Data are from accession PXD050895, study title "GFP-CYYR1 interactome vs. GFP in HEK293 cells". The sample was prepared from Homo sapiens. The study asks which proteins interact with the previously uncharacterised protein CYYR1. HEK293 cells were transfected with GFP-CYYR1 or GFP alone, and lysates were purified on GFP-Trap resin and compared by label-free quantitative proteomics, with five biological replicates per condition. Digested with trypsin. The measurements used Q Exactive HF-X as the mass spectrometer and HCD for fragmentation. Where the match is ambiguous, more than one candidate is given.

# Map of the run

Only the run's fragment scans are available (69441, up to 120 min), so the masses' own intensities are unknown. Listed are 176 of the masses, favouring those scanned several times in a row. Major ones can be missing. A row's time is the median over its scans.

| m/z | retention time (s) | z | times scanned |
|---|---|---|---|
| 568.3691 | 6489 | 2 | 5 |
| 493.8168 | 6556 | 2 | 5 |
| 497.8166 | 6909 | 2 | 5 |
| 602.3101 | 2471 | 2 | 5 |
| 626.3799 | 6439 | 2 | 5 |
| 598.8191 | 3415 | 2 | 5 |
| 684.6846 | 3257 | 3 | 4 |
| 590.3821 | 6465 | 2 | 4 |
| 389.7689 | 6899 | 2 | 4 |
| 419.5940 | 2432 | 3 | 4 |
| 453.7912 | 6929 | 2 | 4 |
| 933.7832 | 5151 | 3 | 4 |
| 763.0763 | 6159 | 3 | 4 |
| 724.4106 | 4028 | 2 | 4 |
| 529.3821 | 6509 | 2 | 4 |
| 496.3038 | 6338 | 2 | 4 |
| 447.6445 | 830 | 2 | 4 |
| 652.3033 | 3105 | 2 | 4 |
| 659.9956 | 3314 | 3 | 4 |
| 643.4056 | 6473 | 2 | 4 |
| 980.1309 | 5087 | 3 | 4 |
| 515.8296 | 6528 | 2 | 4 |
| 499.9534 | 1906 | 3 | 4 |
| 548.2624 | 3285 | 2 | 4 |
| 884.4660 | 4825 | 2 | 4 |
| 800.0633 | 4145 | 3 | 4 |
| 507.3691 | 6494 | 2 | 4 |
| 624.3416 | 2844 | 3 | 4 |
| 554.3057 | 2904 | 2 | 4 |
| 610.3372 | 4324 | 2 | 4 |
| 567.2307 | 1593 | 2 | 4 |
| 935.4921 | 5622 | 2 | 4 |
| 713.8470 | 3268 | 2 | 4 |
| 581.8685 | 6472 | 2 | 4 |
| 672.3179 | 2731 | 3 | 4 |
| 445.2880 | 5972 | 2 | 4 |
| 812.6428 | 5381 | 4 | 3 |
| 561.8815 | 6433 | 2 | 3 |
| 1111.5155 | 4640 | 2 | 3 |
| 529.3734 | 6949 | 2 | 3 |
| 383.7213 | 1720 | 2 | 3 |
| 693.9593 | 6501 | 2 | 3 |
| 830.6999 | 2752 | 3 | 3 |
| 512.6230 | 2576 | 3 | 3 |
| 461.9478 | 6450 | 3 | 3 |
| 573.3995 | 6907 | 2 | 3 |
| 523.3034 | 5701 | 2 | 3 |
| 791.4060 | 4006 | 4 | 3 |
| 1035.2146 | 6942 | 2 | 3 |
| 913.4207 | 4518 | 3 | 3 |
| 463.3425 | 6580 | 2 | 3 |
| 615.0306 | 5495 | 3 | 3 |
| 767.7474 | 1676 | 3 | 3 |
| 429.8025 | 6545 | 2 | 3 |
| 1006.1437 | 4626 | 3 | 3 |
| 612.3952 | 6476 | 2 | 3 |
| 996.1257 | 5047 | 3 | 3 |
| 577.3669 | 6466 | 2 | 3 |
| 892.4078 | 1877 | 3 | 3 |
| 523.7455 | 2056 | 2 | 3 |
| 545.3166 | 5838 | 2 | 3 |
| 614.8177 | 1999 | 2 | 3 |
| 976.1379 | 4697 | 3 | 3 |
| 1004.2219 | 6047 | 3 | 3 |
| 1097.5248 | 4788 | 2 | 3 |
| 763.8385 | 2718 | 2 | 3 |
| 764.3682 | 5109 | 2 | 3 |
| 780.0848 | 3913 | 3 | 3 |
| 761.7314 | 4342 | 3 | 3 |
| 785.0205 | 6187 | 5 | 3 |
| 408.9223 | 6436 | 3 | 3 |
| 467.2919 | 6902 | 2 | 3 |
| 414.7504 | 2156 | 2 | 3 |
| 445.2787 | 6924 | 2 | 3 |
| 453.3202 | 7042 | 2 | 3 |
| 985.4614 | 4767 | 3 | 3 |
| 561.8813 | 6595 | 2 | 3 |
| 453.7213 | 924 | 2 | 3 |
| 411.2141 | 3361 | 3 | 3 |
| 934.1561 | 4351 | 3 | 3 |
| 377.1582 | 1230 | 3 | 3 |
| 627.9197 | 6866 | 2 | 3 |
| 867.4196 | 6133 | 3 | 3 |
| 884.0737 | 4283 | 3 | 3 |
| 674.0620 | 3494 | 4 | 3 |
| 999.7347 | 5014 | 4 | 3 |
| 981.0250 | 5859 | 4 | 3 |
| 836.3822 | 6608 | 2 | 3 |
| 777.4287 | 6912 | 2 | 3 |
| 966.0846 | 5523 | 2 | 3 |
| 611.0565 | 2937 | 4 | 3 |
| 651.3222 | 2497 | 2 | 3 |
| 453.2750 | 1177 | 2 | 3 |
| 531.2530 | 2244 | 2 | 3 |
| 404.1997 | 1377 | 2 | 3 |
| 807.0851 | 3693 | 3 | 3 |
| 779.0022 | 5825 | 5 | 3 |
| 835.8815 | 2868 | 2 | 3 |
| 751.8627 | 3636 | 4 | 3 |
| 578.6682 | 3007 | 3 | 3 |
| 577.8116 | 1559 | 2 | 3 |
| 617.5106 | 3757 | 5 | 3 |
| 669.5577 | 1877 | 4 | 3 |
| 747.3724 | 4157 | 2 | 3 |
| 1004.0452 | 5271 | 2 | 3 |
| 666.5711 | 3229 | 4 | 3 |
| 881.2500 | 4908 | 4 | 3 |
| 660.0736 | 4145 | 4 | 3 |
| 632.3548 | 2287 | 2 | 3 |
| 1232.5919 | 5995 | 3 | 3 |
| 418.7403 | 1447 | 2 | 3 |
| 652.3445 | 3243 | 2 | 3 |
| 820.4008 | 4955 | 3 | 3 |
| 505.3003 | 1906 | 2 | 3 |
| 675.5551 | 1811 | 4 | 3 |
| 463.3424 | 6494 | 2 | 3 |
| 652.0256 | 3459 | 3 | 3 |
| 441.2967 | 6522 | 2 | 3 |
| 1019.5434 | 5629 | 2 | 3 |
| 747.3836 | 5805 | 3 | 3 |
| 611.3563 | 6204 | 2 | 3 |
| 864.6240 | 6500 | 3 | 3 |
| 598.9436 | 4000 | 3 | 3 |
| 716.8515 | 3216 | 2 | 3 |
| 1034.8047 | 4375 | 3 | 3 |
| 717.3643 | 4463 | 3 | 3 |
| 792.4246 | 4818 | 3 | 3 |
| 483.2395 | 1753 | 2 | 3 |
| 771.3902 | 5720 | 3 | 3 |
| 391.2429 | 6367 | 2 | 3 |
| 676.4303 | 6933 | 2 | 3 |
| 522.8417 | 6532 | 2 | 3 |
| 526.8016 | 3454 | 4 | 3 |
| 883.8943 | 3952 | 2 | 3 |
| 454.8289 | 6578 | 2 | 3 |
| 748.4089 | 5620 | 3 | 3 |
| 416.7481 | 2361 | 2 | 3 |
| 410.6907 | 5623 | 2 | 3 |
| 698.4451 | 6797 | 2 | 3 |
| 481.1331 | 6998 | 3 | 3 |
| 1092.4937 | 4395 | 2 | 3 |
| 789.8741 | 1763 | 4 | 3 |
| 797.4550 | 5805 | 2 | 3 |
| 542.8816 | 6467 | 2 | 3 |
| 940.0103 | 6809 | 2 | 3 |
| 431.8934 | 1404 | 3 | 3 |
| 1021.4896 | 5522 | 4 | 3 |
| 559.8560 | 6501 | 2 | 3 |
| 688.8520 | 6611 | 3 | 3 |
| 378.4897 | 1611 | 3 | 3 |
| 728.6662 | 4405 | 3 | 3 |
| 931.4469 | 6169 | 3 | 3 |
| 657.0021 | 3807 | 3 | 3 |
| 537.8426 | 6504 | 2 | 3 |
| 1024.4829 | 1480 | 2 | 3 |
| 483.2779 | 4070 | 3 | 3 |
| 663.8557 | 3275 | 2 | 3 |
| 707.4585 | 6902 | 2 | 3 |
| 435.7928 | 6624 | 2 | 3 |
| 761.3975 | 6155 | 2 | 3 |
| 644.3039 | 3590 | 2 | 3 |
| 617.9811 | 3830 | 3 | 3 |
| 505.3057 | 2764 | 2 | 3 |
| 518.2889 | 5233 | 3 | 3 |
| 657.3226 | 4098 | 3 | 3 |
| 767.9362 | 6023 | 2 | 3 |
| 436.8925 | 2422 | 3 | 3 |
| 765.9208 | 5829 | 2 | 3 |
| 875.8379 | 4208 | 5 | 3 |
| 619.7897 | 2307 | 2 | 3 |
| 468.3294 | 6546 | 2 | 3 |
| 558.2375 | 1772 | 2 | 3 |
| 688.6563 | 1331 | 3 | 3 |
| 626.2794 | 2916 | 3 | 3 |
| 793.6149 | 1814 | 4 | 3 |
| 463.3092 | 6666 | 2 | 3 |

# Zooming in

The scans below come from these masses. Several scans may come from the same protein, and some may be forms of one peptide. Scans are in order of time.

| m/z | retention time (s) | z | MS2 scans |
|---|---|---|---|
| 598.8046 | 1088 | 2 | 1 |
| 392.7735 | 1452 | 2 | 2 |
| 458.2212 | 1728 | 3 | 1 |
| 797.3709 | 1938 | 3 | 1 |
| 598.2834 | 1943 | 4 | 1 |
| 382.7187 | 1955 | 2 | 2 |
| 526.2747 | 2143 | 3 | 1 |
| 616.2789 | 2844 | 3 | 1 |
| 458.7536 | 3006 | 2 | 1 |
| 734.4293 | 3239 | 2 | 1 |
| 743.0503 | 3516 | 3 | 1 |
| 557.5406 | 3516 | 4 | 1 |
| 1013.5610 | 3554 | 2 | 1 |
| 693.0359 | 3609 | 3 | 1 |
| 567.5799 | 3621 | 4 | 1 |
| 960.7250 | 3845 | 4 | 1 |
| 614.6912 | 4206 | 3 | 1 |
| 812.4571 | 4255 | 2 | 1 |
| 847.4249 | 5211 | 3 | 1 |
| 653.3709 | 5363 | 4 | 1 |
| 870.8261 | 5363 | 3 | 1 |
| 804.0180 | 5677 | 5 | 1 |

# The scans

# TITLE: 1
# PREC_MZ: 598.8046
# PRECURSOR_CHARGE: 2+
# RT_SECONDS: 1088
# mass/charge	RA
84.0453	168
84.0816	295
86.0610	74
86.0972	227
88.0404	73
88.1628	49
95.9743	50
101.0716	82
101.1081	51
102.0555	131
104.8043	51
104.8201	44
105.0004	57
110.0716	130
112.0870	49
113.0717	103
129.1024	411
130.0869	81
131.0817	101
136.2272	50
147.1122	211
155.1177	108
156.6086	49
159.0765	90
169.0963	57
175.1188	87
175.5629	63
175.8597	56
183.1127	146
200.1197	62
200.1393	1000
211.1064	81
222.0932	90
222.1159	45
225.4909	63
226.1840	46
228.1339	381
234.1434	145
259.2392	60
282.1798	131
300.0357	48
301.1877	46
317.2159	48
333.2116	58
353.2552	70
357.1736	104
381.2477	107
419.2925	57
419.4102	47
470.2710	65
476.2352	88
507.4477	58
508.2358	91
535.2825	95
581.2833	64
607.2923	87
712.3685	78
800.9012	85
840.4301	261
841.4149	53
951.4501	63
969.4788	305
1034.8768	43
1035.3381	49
Likeliest peptide: NLEGANQHVSK
Confidence: 99%
Also possible: none found
Source protein: ATP-dependent RNA helicase DDX42 (DDX42, Q86XP3)
Fragment assignments: 84.0453: imm(E-H2O), 84.0816: imm(K-NH3), 86.0972: imm(L/I), 101.0716: imm(Q), 101.1081: imm(K), 102.0555: imm(E), 110.0716: imm(H), 129.1024: y1-H2O, 130.0869: y1-NH3, 147.1122: y1, 200.1393: a2, 211.1064: b2-NH3, 228.1339: b2, 234.1434: y2, 333.2116: y3, 357.1736: b3, 470.2710: y4, 476.2352: y9-H2O 2+, 712.3685: y6, 840.4301: y8, 951.4501: y9-H2O, 969.4788: y9

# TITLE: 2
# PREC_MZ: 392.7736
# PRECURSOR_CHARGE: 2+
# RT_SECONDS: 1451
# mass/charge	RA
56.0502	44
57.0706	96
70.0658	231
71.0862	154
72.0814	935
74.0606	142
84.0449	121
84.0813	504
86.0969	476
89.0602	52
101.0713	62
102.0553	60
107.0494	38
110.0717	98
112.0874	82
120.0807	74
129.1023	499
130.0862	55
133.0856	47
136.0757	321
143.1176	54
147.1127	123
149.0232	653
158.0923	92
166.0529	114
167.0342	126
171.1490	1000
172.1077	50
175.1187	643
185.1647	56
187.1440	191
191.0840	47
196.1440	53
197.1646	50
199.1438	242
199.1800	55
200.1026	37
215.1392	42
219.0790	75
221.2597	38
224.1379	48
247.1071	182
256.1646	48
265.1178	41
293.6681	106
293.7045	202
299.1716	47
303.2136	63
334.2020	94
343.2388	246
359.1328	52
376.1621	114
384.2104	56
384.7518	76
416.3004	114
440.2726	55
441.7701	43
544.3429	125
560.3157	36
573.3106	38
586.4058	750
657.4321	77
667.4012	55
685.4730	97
Likeliest peptide: VVGIIKR
Confidence: 99%
Also possible: none found
Source protein: Exosome complex exonuclease RRP44 (DIS3, Q9Y2L1)
Fragment assignments: 72.0814: imm(V), 84.0813: imm(K-NH3), 86.0969: imm(L/I), 112.0874: imm(R-NH3), 158.0923: y1-NH3, 171.1490: a2, 175.1187: y1, 199.1438: b2, 256.1646: b3, 293.7045: y5 2+, 303.2136: y2, 343.2388: y6 2+, 416.3004: y3, 586.4058: y5, 685.4730: y6

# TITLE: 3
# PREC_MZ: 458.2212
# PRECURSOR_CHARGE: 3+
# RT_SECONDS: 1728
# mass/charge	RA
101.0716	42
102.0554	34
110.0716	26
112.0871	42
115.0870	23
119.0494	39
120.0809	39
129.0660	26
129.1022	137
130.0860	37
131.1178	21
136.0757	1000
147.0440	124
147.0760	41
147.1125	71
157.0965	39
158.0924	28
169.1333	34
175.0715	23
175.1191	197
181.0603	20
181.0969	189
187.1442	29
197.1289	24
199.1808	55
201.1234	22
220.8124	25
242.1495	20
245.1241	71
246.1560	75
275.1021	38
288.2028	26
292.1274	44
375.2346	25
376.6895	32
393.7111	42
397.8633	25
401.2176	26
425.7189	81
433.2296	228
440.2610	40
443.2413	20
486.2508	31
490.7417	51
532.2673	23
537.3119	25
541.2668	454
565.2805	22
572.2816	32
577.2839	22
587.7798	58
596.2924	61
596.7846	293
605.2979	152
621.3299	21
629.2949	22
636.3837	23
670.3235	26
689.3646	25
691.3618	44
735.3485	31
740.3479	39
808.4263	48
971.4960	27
Likeliest peptide: YQTDLYERER
Confidence: 99%
Also possible: none found
Source protein: Peptidyl-prolyl cis-trans isomerase-like 4 (PPIL4, Q8WUA2)
Fragment assignments: 101.0716: imm(Q), 102.0554: imm(E), 112.0871: imm(R-NH3), 136.0757: imm(Y), 158.0924: y1-NH3, 175.1191: y1, 275.1021: b2-NH3, 292.1274: b2, 376.6895: y5 2+, 433.2296: y6 2+, 443.2413: y3-NH3, 490.7417: y7 2+, 532.2673: y8-H2O 2+, 541.2668: y8 2+, 572.2816: y4-NH3, 596.2924: y9-H2O 2+, 596.7846: y9-NH3 2+, 605.2979: y9 2+, 735.3485: y5-NH3
Looks chimeric with: VGSGTYGDVYKAR (3+, m/z 458.23): 157.0965: b2, 246.1560: y2, 537.3119: y4, 636.3837: y5, 808.4263: y7, 971.4960: y8

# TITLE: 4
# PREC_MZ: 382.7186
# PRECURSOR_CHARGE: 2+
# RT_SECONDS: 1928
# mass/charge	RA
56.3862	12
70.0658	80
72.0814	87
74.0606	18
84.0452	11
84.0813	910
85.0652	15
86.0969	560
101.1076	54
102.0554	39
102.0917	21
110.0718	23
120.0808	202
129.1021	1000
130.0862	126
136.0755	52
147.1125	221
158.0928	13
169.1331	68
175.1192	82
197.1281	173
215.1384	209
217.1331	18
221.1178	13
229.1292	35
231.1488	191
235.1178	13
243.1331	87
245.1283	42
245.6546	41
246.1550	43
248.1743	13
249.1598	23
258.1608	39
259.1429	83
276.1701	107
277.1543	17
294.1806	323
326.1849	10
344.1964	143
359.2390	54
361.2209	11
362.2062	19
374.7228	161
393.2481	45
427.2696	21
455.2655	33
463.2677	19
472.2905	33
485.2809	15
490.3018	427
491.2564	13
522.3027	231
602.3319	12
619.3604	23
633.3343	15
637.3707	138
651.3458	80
Likeliest peptide: unassigned

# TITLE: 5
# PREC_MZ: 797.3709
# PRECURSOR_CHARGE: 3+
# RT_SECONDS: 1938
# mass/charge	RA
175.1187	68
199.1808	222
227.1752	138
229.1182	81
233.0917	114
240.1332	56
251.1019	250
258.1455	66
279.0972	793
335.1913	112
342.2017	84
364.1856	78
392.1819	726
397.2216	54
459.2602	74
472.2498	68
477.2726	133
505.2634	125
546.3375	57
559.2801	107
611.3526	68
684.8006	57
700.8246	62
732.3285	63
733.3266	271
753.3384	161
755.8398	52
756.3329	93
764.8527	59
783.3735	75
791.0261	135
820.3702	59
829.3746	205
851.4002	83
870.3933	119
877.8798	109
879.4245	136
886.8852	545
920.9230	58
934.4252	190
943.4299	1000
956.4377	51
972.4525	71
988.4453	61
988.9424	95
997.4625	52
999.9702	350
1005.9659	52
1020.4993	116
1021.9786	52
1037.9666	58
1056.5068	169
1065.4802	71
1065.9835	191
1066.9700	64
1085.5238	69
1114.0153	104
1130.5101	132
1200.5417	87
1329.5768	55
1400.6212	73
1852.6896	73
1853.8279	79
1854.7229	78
Likeliest peptide: YDLILDEQAEDSKSSHSHTSK
Confidence: 99%
Also possible: none found
Source protein: Peptidyl-prolyl cis-trans isomerase-like 4 (PPIL4, Q8WUA2)
Fragment assignments: 199.1808: internal-LI-CO, 227.1752: internal-LI, 229.1182: internal-DL, 251.1019: a2, 279.0972: b2, 335.1913: y3, 342.2017: internal-DLI, 364.1856: a3, 392.1819: b3, 472.2498: y4, 477.2726: a4, 505.2634: b4, 559.2801: y5, 700.8246: y13 2+, 755.8398: y14-H2O 2+, 756.3329: y14-NH3 2+, 764.8527: y14 2+, 783.3735: y7, 820.3702: y15-H2O 2+, 829.3746: y15 2+, 870.3933: y8, 877.8798: y16-H2O 2+, 886.8852: y16 2+, 934.4252: y17-H2O 2+, 943.4299: y17 2+, 972.4525: b8-H2O, 999.9702: y18 2+, 1056.5068: y19 2+, 1085.5238: y10, 1114.0153: y20 2+, 1200.5417: y11, 1329.5768: y12, 1400.6212: y13

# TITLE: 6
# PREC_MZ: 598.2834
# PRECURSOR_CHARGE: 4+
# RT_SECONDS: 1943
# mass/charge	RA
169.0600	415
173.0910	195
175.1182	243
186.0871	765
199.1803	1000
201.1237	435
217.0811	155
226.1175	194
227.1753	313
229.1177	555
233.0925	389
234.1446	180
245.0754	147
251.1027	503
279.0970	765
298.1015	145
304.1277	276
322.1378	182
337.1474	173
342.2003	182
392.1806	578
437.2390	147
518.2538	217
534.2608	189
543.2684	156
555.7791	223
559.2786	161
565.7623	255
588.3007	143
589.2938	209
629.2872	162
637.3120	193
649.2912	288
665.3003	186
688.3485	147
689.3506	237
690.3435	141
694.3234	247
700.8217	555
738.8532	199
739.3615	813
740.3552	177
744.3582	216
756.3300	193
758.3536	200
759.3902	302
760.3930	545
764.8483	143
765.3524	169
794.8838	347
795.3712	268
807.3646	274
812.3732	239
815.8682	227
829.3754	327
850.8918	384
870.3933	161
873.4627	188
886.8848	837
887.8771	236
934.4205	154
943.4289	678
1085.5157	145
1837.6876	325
The same neutral mass as scan 5, at another charge and at about the same time. Recurring here: scan 5's y5, y8, y10, y13 2+, y14 2+, y15 2+, y16 2+ and y17 2+.
Likeliest peptide: YDLILDEQAEDSKSSHSHTSK
Confidence: 99%
Also possible: none found
Source protein: Peptidyl-prolyl cis-trans isomerase-like 4 (PPIL4, Q8WUA2)
Fragment assignments: 234.1446: y2, 251.1027: a2, 279.0970: b2, 342.2003: internal-DLI, 392.1806: b3, 534.2608: y10-H2O 2+, 543.2684: y10 2+, 559.2786: y5, 629.2872: y17 3+, 665.3003: y12 2+, 700.8217: y13 2+, 756.3300: y14-NH3 2+, 764.8483: y14 2+, 765.3524: y7-H2O, 795.3712: b14-H2O 2+, 829.3754: y15 2+, 870.3933: y8, 886.8848: y16 2+, 934.4205: y17-H2O 2+, 943.4289: y17 2+, 1085.5157: y10

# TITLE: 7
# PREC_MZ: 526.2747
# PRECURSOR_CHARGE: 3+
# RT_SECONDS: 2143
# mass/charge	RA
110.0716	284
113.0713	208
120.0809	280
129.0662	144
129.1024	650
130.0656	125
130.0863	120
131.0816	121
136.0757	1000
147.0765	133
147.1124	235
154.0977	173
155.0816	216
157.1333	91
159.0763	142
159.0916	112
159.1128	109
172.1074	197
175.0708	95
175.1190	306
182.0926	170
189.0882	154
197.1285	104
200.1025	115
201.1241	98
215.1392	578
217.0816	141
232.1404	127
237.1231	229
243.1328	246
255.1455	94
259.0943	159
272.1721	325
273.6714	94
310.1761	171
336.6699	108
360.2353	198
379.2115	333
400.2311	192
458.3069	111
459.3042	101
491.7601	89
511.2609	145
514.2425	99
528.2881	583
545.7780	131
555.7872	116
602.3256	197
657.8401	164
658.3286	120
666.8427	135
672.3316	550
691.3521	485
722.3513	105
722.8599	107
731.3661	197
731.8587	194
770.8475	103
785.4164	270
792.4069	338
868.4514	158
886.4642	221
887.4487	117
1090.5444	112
Likeliest peptide: TGIREDITYQQPR
Confidence: 99%
Also possible: none found
Source protein: Alpha-ketoglutarate-dependent dioxygenase alkB homolog 3 (ALKBH3, Q96Q83)
Fragment assignments: 131.0816: a2, 136.0757: imm(Y), 159.0763: b2, 175.1190: y1, 255.1455: y2-NH3, 272.1721: y2, 336.6699: b6 2+, 400.2311: y3, 511.2609: y4-NH3, 528.2881: y4, 672.3316: b6, 691.3521: y5, 785.4164: b7, 792.4069: y6, 868.4514: b8-H2O, 886.4642: b8

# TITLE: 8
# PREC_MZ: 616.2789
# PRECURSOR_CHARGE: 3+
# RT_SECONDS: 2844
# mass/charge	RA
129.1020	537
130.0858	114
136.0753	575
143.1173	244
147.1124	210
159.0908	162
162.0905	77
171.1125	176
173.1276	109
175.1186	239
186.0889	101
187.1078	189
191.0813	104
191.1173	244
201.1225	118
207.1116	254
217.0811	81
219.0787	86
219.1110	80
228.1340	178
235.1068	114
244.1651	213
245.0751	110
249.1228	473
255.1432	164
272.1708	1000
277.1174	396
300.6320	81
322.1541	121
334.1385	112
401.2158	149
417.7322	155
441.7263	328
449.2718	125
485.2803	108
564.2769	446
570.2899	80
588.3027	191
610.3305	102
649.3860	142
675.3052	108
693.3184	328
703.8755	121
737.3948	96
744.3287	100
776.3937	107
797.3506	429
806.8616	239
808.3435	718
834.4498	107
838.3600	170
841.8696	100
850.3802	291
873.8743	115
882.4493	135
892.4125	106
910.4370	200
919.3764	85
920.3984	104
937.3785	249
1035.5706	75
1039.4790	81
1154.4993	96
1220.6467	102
Likeliest peptide: FSYRENLEDEYEPR
Confidence: 99%
Also possible: none found
Source protein: DNA primase large subunit (PRIM2, P49643)
Fragment assignments: 136.0753: imm(Y), 175.1186: y1, 207.1116: a2, 217.0811: internal-ED-CO, 228.1340: internal-NL, 235.1068: b2, 245.0751: internal-ED, 255.1432: y2-NH3, 272.1708: y2, 401.2158: y3, 564.2769: y4, 675.3052: y5-H2O, 693.3184: y5, 797.3506: b6, 806.8616: y12 2+, 808.3435: y6, 841.8696: y13-NH3 2+, 850.3802: y13 2+, 882.4493: a7, 910.4370: b7, 919.3764: y7-H2O, 937.3785: y7, 1039.4790: b8, 1154.4993: b9

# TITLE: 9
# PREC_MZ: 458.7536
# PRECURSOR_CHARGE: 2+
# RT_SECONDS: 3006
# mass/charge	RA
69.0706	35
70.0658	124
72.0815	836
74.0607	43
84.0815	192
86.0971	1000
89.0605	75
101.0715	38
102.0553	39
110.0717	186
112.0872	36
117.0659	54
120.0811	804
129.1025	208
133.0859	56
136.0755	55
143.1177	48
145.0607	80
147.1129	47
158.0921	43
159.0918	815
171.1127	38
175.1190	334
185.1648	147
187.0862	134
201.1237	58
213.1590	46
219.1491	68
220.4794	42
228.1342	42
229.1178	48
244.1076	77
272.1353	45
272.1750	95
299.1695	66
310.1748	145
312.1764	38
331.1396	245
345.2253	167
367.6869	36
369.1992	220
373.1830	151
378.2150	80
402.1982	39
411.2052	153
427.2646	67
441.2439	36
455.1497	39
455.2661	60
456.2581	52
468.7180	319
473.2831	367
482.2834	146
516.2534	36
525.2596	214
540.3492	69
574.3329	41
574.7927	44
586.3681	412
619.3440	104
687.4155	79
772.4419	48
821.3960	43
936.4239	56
Likeliest peptide: SGWIQGLR
Confidence: 99%
Also possible: none found
Source protein: Integrator complex assembly factor BRAT1 (BRAT1, Q6PJG6)
Fragment assignments: 86.0971: imm(L/I), 101.0715: imm(Q), 112.0872: imm(R-NH3), 117.0659: a2, 145.0607: b2, 158.0921: y1-NH3, 159.0918: imm(W), 175.1190: y1, 299.1695: internal-IQG, 331.1396: b3, 345.2253: y3, 378.2150: y6-NH3 2+, 456.2581: y4-NH3, 473.2831: y4, 586.3681: y5, 772.4419: y6
Looks chimeric with: LKGLGAFVIDSDHLGHR (4+, m/z 459.50): 312.1764: y2, 369.1992: y3, 482.2834: y4, 540.3492: b6, 619.3440: y5, 687.4155: b7, 821.3960: y7, 936.4239: y8

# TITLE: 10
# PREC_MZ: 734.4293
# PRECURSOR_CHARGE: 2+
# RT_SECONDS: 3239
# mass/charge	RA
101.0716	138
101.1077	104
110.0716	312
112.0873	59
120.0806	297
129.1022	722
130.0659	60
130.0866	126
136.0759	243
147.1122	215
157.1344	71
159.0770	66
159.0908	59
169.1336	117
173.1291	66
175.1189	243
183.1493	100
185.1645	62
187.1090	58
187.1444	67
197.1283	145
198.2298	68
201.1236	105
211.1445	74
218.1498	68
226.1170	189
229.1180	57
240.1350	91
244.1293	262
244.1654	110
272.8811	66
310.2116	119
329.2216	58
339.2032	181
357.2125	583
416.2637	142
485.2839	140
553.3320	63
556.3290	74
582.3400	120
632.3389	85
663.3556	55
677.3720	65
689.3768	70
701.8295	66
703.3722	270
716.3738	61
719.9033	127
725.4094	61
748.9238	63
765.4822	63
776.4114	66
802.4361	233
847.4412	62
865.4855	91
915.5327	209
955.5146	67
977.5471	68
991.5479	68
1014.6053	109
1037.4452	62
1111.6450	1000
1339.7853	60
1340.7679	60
Likeliest peptide: KDIPVLVATDVAAR
Confidence: 99%
Also possible: none found
Source protein: ATP-dependent RNA helicase DDX42 (DDX42, Q86XP3)
Fragment assignments: 101.1077: a1, 112.0873: imm(R-NH3), 169.1336: internal-PV-CO, 175.1189: y1, 183.1493: internal-IP-CO, 197.1283: internal-PV, 201.1236: internal-DI-CO, 211.1445: internal-IP, 226.1170: b2-H2O, 229.1180: internal-DI, 244.1293: b2, 310.2116: internal-IPV, 329.2216: a3, 339.2032: b3-H2O, 357.2125: b3, 416.2637: y4, 553.3320: b5, 556.3290: y11 2+, 632.3389: y6, 703.3722: y7, 765.4822: b7, 802.4361: y8, 915.5327: y9, 1014.6053: y10, 1111.6450: y11

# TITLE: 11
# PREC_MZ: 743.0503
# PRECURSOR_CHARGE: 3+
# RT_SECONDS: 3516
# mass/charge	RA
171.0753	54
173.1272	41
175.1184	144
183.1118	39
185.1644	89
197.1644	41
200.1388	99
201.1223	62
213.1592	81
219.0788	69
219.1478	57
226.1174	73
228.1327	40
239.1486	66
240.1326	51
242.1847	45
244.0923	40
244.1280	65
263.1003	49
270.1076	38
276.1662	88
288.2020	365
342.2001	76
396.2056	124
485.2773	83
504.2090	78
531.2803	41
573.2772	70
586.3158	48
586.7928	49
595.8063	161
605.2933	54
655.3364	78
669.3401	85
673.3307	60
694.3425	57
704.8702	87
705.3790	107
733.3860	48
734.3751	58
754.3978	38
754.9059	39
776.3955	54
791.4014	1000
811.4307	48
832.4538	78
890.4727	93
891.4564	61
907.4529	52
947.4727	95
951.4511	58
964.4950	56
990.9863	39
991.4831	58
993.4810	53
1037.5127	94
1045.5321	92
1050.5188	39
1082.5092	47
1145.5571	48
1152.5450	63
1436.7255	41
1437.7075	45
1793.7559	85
Likeliest peptide: KINETFVDKDFVPYQDIR
Confidence: 99%
Also possible: none found
Source protein: Peptidyl-prolyl cis-trans isomerase-like 4 (PPIL4, Q8WUA2)
Fragment assignments: 175.1184: y1, 200.1388: internal-IN-CO, 228.1327: internal-IN, 242.1847: b2, 244.0923: internal-NE, 244.1280: internal-DK, 263.1003: internal-DF, 288.2020: y2, 396.2056: y6 2+, 485.2773: b4, 504.2090: internal-PYQD, 531.2803: y4, 586.3158: b5, 586.7928: b10-H2O 2+, 595.8063: b10 2+, 669.3401: b11 2+, 694.3425: y5, 733.3860: b6, 791.4014: y6, 832.4538: b7, 890.4727: y7, 947.4727: b8, 993.4810: y16 2+, 1436.7255: b12

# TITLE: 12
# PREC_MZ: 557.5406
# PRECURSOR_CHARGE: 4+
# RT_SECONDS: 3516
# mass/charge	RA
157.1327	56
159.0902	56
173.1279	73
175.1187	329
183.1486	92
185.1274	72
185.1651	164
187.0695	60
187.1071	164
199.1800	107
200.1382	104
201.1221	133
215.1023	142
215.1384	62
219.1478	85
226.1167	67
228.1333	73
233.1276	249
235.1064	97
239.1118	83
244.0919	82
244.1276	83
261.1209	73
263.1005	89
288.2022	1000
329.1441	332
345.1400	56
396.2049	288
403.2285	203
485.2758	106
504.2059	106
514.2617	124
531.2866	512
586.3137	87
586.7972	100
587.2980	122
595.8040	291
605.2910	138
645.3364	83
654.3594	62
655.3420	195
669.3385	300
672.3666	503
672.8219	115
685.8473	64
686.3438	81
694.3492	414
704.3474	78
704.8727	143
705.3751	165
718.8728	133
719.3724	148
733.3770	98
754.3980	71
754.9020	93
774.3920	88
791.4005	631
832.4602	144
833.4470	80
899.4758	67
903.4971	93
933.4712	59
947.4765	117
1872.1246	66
The same neutral mass as scan 11, in a different charge state and at about the same time. Recurring here: that scan's b10 2+, b11 2+, y1, y2, y4, y5, y6 and y6 2+.
Likeliest peptide: KINETFVDKDFVPYQDIR
Confidence: 99%
Also possible: none found
Source protein: Peptidyl-prolyl cis-trans isomerase-like 4 (PPIL4, Q8WUA2)
Fragment assignments: 175.1187: y1, 187.1071: internal-VD-CO, 200.1382: internal-IN-CO, 215.1023: internal-VD, 228.1333: internal-IN, 233.1276: internal-PY-CO, 235.1064: internal-DF-CO, 244.0919: internal-NE, 244.1276: internal-DK, 261.1209: internal-PY, 263.1005: internal-DF, 288.2022: y2, 345.1400: internal-NET, 396.2049: y6 2+, 403.2285: y3, 504.2059: internal-PYQD, 514.2617: y4-NH3, 531.2866: y4, 586.3137: b5, 586.7972: b10-H2O 2+, 587.2980: b10-H2O 2+ iso1, 595.8040: b10 2+, 669.3385: b11 2+, 694.3492: y5, 718.8728: b12 2+, 719.3724: b12 2+ iso1, 791.4005: y6, 832.4602: b7, 947.4765: b8

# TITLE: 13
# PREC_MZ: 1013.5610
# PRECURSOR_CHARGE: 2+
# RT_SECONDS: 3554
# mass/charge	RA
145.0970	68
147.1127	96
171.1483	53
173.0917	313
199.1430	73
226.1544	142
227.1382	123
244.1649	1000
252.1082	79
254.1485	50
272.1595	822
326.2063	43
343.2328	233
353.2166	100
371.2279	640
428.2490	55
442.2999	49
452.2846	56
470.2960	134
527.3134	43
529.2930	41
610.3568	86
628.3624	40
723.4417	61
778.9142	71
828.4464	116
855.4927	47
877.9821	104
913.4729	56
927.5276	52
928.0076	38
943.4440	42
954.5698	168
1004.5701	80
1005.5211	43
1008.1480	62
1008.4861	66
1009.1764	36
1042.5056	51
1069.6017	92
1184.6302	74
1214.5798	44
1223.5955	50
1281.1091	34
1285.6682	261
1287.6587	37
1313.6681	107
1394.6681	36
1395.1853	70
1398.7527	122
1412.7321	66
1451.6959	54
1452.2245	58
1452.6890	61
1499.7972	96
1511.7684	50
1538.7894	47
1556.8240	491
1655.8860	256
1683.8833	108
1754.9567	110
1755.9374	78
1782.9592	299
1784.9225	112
Likeliest peptide: TAVVVGTITDDVRVQEVPK
Confidence: 99%
Also possible: none found
Source protein: Large ribosomal subunit protein eL18 (RPL18, Q07020)
Fragment assignments: 145.0970: a2, 147.1127: y1, 171.1483: internal-VV-CO, 173.0917: b2, 199.1430: internal-VV, 226.1544: y2-H2O, 227.1382: y2-NH3, 244.1649: y2, 254.1485: b3-H2O, 272.1595: b3, 326.2063: y3-NH3, 343.2328: y3, 353.2166: b4-H2O, 371.2279: b4, 442.2999: a5, 452.2846: b5-H2O, 470.2960: b5, 527.3134: b6, 610.3568: b7-H2O, 628.3624: b7, 723.4417: b8-H2O, 778.9142: y14 2+, 828.4464: y15 2+, 855.4927: y7, 877.9821: y16 2+, 954.5698: y8, 1069.6017: y9, 1184.6302: y10, 1285.6682: y11, 1398.7527: y12, 1499.7972: y13, 1556.8240: y14, 1655.8860: y15, 1683.8833: b16, 1754.9567: y16, 1782.9592: b17

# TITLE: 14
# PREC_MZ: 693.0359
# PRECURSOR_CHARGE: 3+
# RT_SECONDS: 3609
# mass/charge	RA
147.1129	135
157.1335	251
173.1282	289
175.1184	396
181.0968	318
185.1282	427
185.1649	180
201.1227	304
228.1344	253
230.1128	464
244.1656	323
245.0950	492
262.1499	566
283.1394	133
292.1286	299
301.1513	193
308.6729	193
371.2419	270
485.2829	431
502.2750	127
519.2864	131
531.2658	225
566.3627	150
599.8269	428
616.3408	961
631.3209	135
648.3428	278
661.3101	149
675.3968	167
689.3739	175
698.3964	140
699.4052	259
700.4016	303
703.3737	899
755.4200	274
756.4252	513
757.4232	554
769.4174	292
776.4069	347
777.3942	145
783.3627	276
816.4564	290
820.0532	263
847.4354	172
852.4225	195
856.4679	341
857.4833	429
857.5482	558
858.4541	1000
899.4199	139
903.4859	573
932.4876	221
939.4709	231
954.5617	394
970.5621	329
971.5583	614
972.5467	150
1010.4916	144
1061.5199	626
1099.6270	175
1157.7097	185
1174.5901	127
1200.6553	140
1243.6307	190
Likeliest peptide: VIDREGVYEISLSPTGVSR
Confidence: 99%
Also possible: none found
Source protein: Alpha-ketoglutarate-dependent dioxygenase alkB homolog 3 (ALKBH3, Q96Q83)
Fragment assignments: 175.1184: y1, 185.1649: a2, 262.1499: y2, 308.6729: y6 2+, 519.2864: y5, 531.2658: b9 2+, 616.3408: y6, 631.3209: b11 2+, 703.3737: y7, 769.4174: b7, 816.4564: y8, 903.4859: y9, 932.4876: b8, 1061.5199: b9, 1174.5901: b10, 1243.6307: b11-H2O
Looks chimeric with: LATQLTGPVMPVR (2+, m/z 691.89): 185.1282: b2, 371.2419: y3, 502.2750: y4, 698.3964: y6, 755.4200: y7, 856.4679: y8

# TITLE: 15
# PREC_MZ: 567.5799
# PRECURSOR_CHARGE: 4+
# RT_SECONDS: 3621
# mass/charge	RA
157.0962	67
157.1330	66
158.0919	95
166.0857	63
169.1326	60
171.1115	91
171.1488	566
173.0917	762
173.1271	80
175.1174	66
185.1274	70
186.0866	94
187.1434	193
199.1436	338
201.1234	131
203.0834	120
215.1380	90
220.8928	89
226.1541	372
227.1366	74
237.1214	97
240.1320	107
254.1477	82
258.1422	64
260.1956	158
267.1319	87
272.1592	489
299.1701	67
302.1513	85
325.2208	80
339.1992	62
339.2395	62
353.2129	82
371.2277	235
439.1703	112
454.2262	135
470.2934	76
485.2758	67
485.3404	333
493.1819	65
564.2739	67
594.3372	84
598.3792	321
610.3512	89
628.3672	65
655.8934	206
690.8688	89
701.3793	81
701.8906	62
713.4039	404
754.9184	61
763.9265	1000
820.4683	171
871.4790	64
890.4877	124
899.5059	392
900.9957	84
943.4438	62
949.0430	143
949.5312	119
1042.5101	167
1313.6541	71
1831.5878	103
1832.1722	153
Against scan 13, this peptide measures about 241.18 Da heavier. Recurring here: that scan's b2, b3, b4, b5 and b7. Shifted by that mass, divided by the ion's charge: scan 13's y2 to 485.3404 (y4 here), y14 2+ to 899.5059 (y16 2+ here), y15 2+ to 949.0430 (y17 2+ here).
Likeliest peptide: TAVVVGTITDDVRVQEVPKLK
Confidence: 99%
Also possible: none found
Source protein: Large ribosomal subunit protein eL18 (RPL18, Q07020)
Fragment assignments: 157.0962: internal-VG, 171.1115: internal-AV, 171.1488: internal-VV-CO, 173.0917: b2, 187.1434: internal-TI-CO, 199.1436: internal-VV, 215.1380: internal-TI, 226.1541: internal-PK, 240.1320: internal-VGT-H2O, 254.1477: b3-H2O, 258.1422: internal-VGT, 260.1956: y2, 272.1592: b3, 325.2208: internal-VPK, 339.2395: internal-PKL, 353.2129: b4-H2O, 371.2277: b4, 454.2262: internal-QEVP, 470.2934: b5, 485.3404: y4, 598.3792: y10 2+, 610.3512: b7-H2O, 628.3672: b7, 655.8934: y11 2+, 713.4039: y12 2+, 754.9184: y13-H2O 2+, 763.9265: y13 2+, 820.4683: y14 2+, 890.4877: y16-H2O 2+, 899.5059: y16 2+, 949.0430: y17 2+

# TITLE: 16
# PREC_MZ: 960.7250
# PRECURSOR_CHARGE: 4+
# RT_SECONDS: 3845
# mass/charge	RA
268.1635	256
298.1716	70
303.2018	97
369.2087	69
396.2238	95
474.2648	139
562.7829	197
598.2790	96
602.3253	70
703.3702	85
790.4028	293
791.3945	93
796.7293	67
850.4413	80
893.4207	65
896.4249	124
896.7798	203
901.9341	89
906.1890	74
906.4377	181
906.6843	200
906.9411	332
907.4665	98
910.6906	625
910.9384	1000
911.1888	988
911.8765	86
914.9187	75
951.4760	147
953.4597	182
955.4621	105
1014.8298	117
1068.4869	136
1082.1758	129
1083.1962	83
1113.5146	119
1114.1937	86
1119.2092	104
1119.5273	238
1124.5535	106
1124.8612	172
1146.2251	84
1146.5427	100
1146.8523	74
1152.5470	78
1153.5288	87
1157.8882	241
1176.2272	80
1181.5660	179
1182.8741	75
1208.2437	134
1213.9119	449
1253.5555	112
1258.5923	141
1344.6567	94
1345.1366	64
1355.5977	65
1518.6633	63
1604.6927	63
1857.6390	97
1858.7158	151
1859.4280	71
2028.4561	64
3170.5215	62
Likeliest peptide: SLPAVQSDERLQPLLNHLSHSYTGQDYSTQGNVGK
Confidence: 99%
Also possible: none found
Source protein: DNA primase large subunit (PRIM2, P49643)
Fragment assignments: 268.1635: internal-PAV, 298.1716: b3, 303.2018: y3, 369.2087: b4, 474.2648: y5, 598.2790: internal-PAVQSD, 602.3253: y6, 703.3702: y7, 790.4028: y8, 910.6906: y33 4+, 910.9384: y33 4+ iso1, 911.1888: y33 4+ iso2, 914.9187: y17 2+, 953.4597: y9, 1014.8298: y27 3+, 1068.4869: y10, 1082.1758: y29 3+, 1124.8612: y30 3+, 1153.5288: y21 2+, 1157.8882: y31 3+, 1181.5660: y32 3+, 1213.9119: y33 3+, 1253.5555: y12, 1258.5923: y23 2+, 1604.6927: y15

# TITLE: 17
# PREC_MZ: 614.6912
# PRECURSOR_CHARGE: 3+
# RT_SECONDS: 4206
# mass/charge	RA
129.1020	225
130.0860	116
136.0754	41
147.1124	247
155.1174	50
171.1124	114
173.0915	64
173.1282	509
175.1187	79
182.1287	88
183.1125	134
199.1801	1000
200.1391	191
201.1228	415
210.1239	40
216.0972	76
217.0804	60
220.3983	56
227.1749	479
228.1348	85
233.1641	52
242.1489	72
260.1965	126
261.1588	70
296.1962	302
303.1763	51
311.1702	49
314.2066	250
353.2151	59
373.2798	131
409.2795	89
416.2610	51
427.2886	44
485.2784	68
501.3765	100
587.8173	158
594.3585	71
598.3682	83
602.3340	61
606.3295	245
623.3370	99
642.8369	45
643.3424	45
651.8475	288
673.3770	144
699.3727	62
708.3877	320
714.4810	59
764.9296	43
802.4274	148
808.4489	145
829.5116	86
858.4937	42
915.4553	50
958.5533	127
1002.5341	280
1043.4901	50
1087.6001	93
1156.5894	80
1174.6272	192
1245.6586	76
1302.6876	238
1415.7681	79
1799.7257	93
Likeliest peptide: LLSILGASEEDNVKLLK
Confidence: 99%
Also possible: none found
Source protein: Folliculin (FLCN, Q8NFG4)
Fragment assignments: 129.1020: y1-H2O, 130.0860: y1-NH3, 147.1124: y1, 171.1124: internal-LG, 173.1282: internal-LS-CO, 183.1125: internal-LS-H2O, 199.1801: a2, 201.1228: internal-LS, 216.0972: internal-GAS, 217.0804: internal-SE, 227.1749: b2, 242.1489: internal-LGA, 260.1965: y2, 296.1962: b3-H2O, 314.2066: b3, 373.2798: y3, 409.2795: b4-H2O, 427.2886: b4, 501.3765: y4, 587.8173: y10 2+, 623.3370: y11 2+, 642.8369: y12-H2O 2+, 643.3424: y12-H2O 2+ iso1, 651.8475: y12 2+, 708.3877: y13 2+, 714.4810: y6, 764.9296: y14 2+, 808.4489: y15 2+, 829.5116: y7, 958.5533: y8, 1087.6001: y9, 1174.6272: y10, 1245.6586: y11, 1302.6876: y12, 1415.7681: y13

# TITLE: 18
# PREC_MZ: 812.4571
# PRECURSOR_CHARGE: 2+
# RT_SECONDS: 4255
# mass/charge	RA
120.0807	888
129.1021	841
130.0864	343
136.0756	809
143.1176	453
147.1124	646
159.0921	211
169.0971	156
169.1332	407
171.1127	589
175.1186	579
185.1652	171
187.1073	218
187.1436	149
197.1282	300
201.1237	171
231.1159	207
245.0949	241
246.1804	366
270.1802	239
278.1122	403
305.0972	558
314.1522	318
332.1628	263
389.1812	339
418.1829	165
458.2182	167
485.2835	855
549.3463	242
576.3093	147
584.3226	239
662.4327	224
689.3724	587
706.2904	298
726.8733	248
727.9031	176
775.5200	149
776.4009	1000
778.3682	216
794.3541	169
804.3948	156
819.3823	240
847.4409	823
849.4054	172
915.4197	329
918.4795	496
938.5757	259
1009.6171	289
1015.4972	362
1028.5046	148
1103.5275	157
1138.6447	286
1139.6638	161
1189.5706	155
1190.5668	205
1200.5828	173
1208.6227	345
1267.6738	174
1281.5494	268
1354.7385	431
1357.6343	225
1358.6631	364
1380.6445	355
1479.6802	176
Likeliest peptide: GIVSEEAYILFVRK
Confidence: 99%
Also possible: none found
Source protein: Exosome complex exonuclease RRP44 (DIS3, Q9Y2L1)
Fragment assignments: 120.0807: imm(F), 129.1021: y1-H2O, 130.0864: y1-NH3, 136.0756: imm(Y), 143.1176: a2, 147.1124: y1, 171.1127: b2, 270.1802: b3, 549.3463: y4, 662.4327: y5, 775.5200: y6, 849.4054: b8, 938.5757: y7, 1009.6171: y8, 1138.6447: y9, 1354.7385: y11
Looks chimeric with: EFGNLHNTVALLVLHSDVSSQR (3+, m/z 812.76): 175.1186: y1, 576.3093: y5, 778.3682: y7, 915.4197: y8, 1028.5046: y9

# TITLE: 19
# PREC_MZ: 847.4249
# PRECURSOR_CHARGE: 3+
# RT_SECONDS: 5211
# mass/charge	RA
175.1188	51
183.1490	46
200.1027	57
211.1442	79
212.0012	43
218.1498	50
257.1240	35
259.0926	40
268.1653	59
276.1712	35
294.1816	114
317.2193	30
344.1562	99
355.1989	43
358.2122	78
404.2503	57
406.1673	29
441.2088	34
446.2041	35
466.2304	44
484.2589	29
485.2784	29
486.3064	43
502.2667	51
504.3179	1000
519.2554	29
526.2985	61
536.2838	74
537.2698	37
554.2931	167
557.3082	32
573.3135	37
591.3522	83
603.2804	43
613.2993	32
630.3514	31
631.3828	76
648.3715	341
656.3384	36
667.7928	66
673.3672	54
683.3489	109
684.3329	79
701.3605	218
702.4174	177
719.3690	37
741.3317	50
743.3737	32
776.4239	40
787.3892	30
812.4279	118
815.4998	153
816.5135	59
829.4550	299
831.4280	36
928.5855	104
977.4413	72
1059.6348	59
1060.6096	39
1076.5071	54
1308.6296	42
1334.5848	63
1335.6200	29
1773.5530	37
Likeliest peptide: ELRETNSM(ox)VEEFMLLANISVAK
Confidence: 99%
Also possible: none found
Source protein: Exosome complex exonuclease RRP44 (DIS3, Q9Y2L1)
Fragment assignments: 218.1498: y2, 317.2193: y3, 404.2503: y4, 603.2804: b10 2+, 631.3828: y6, 667.7928: b11 2+, 702.4174: y7, 741.3317: b12 2+, 743.3737: b6, 815.4998: y8, 928.5855: y9, 977.4413: b8, 1059.6348: y10, 1076.5071: b9, 1334.5848: b11

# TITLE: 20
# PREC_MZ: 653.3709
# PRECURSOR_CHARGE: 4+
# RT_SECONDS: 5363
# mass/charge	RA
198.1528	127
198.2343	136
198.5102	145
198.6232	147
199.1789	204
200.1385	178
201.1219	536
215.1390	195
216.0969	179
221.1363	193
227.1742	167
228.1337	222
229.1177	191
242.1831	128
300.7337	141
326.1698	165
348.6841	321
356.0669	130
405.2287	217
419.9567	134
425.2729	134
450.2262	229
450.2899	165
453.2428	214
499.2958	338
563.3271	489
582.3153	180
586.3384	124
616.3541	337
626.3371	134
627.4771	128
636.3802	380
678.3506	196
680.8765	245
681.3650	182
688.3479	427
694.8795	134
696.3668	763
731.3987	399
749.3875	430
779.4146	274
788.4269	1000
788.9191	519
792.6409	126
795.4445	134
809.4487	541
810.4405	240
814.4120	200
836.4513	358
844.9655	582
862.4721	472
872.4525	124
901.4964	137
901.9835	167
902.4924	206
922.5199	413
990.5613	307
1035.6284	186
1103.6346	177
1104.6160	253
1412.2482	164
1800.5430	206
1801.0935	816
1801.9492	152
Likeliest peptide: DLKPQNLLINTEGAIKLADFGLAR
Confidence: 99%
Also possible: none found
Source protein: Cyclin-dependent kinase 2 (CDK2, P24941)
Fragment assignments: 199.1789: internal-LL-CO, 200.1385: internal-NL-CO, 201.1219: a2, 216.0969: internal-NT, 227.1742: internal-LL, 228.1337: internal-NL, 229.1177: b2, 242.1831: internal-LK, 348.6841: b6 2+, 405.2287: b7 2+, 453.2428: internal-PQNL, 563.3271: y5, 582.3153: b5, 616.3541: y12 2+, 678.3506: y6, 680.8765: y13 2+, 681.3650: b12-H2O 2+, 696.3668: b6, 731.3987: y14 2+, 749.3875: y7, 779.4146: y15-H2O 2+, 788.4269: y15 2+, 809.4487: b7, 836.4513: y16-NH3 2+, 844.9655: y16 2+, 862.4721: y8, 901.4964: y17 2+, 922.5199: b8, 990.5613: y9, 1035.6284: b9, 1103.6346: y10

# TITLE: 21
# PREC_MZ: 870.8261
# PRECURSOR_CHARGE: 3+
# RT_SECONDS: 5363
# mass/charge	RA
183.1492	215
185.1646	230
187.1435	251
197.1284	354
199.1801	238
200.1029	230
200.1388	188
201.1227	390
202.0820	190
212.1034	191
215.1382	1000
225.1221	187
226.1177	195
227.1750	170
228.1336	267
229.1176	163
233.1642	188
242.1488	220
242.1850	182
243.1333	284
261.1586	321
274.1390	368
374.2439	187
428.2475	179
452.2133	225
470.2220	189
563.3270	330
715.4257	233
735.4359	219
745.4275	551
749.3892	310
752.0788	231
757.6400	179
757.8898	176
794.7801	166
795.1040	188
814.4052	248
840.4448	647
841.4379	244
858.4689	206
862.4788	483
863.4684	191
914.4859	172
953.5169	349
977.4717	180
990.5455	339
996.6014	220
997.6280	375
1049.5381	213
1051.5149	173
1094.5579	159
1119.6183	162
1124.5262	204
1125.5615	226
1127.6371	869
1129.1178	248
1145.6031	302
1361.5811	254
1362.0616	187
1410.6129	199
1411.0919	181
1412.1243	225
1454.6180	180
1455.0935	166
The same neutral mass as scan 20, at another charge and at about the same time. Recurring here: scan 20's b2, y5, y7 and y8.
Likeliest peptide: DLKPQNLLINTEGAIKLADFGLAR
Confidence: 60%
Also possible: none found
Source protein: Cyclin-dependent kinase 2 (CDK2, P24941), if the peptide is right
Fragment assignments: 201.1227: a2, 229.1176: b2, 563.3270: y5, 749.3892: y7, 794.7801: y22 3+, 862.4788: y8, 1127.6371: y21 2+

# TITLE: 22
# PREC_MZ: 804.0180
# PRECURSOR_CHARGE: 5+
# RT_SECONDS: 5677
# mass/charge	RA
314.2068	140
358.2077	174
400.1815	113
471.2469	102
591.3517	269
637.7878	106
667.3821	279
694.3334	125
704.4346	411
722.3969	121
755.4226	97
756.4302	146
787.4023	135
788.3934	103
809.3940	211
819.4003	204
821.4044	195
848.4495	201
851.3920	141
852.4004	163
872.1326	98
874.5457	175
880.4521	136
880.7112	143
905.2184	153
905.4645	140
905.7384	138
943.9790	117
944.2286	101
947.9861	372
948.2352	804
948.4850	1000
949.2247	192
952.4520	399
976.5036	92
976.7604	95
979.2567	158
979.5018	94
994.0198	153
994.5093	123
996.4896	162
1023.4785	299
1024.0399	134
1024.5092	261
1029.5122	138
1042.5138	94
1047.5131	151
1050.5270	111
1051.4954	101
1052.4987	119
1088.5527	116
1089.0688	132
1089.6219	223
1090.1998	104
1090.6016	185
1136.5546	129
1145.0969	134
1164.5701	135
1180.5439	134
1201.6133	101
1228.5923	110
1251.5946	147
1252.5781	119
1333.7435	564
Likeliest peptide: NLGDVGEKETETEVLLLEHDVPHQPFSQAVLSFLPK
Confidence: 90%
Also possible: none found
Source protein: Exosome complex exonuclease RRP44 (DIS3, Q9Y2L1)
Fragment assignments: 400.1815: b4, 591.3517: y5, 667.3821: y12 2+, 694.3334: internal-PHQPFS, 704.4346: y6, 722.3969: y13-H2O 2+, 848.4495: y15 2+, 874.5457: y8, 976.5036: b26 3+, 1024.0399: y18 2+, 1088.5527: y19 2+, 1089.6219: y10, 1145.0969: y20 2+, 1333.7435: y12

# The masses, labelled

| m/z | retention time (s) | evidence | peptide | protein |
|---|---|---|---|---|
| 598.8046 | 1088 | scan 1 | NLEGANQHVSK | DDX42 |
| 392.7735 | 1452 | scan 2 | VVGIIKR | DIS3 |
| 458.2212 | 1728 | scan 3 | YQTDLYERER | PPIL4 |
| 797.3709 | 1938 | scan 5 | YDLILDEQAEDSKSSHSHTSK | PPIL4 |
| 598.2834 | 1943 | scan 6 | YDLILDEQAEDSKSSHSHTSK | PPIL4 |
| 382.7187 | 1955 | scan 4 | no label | - |
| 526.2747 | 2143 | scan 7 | TGIREDITYQQPR | ALKBH3 |
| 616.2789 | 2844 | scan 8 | FSYRENLEDEYEPR | PRIM2 |
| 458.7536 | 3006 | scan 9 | SGWIQGLR | BRAT1 |
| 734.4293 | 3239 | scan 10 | KDIPVLVATDVAAR | DDX42 |
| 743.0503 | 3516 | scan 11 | KINETFVDKDFVPYQDIR | PPIL4 |
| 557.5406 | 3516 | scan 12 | KINETFVDKDFVPYQDIR | PPIL4 |
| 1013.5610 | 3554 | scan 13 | TAVVVGTITDDVRVQEVPK | RPL18 |
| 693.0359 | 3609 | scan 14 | VIDREGVYEISLSPTGVSR | ALKBH3 |
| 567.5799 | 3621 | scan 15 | TAVVVGTITDDVRVQEVPKLK | RPL18 |
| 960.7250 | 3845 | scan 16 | SLPAVQSDERLQPLLNHLSHSYTGQDYSTQGNVGK | PRIM2 |
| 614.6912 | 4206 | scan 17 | LLSILGASEEDNVKLLK | FLCN |
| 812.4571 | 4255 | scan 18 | GIVSEEAYILFVRK | DIS3 |
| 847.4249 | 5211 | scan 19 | ELRETNSM(ox)VEEFMLLANISVAK | DIS3 |
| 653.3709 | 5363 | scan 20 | DLKPQNLLINTEGAIKLADFGLAR | CDK2 |
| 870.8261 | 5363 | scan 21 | DLKPQNLLINTEGAIKLADFGLAR (uncertain) | CDK2, if the peptide is right |
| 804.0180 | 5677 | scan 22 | NLGDVGEKETETEVLLLEHDVPHQPFSQAVLSFLPK | DIS3 |

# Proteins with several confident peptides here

- Scans 1 and 10: 2 peptides of ATP-dependent RNA helicase DDX42 (DDX42, Q86XP3). These scans cover residues 547-560 and 616-626 of its 938 residues.
- Scans 2, 18, 19 and 22: 4 peptides of Exosome complex exonuclease RRP44 (DIS3, Q9Y2L1). These scans cover residues 345-351, 419-454, 655-676 and 844-857 of its 958 residues.
- Scans 3, 5, 6, 11 and 12: 3 peptides of Peptidyl-prolyl cis-trans isomerase-like 4 (PPIL4, Q8WUA2). These scans cover residues 138-155, 363-383 and 461-470 of its 492 residues.
- Scans 7 and 14: 2 peptides of Alpha-ketoglutarate-dependent dioxygenase alkB homolog 3 (ALKBH3, Q96Q83). These scans cover residues 71-89 and 119-131 of its 286 residues.
- Scans 8 and 16: 2 peptides of DNA primase large subunit (PRIM2, P49643). These scans cover residues 83-96 and 236-270 of its 509 residues.
- Scans 13 and 15: 2 peptides of Large ribosomal subunit protein eL18 (RPL18, Q07020). These scans cover residues 79-99 of its 188 residues.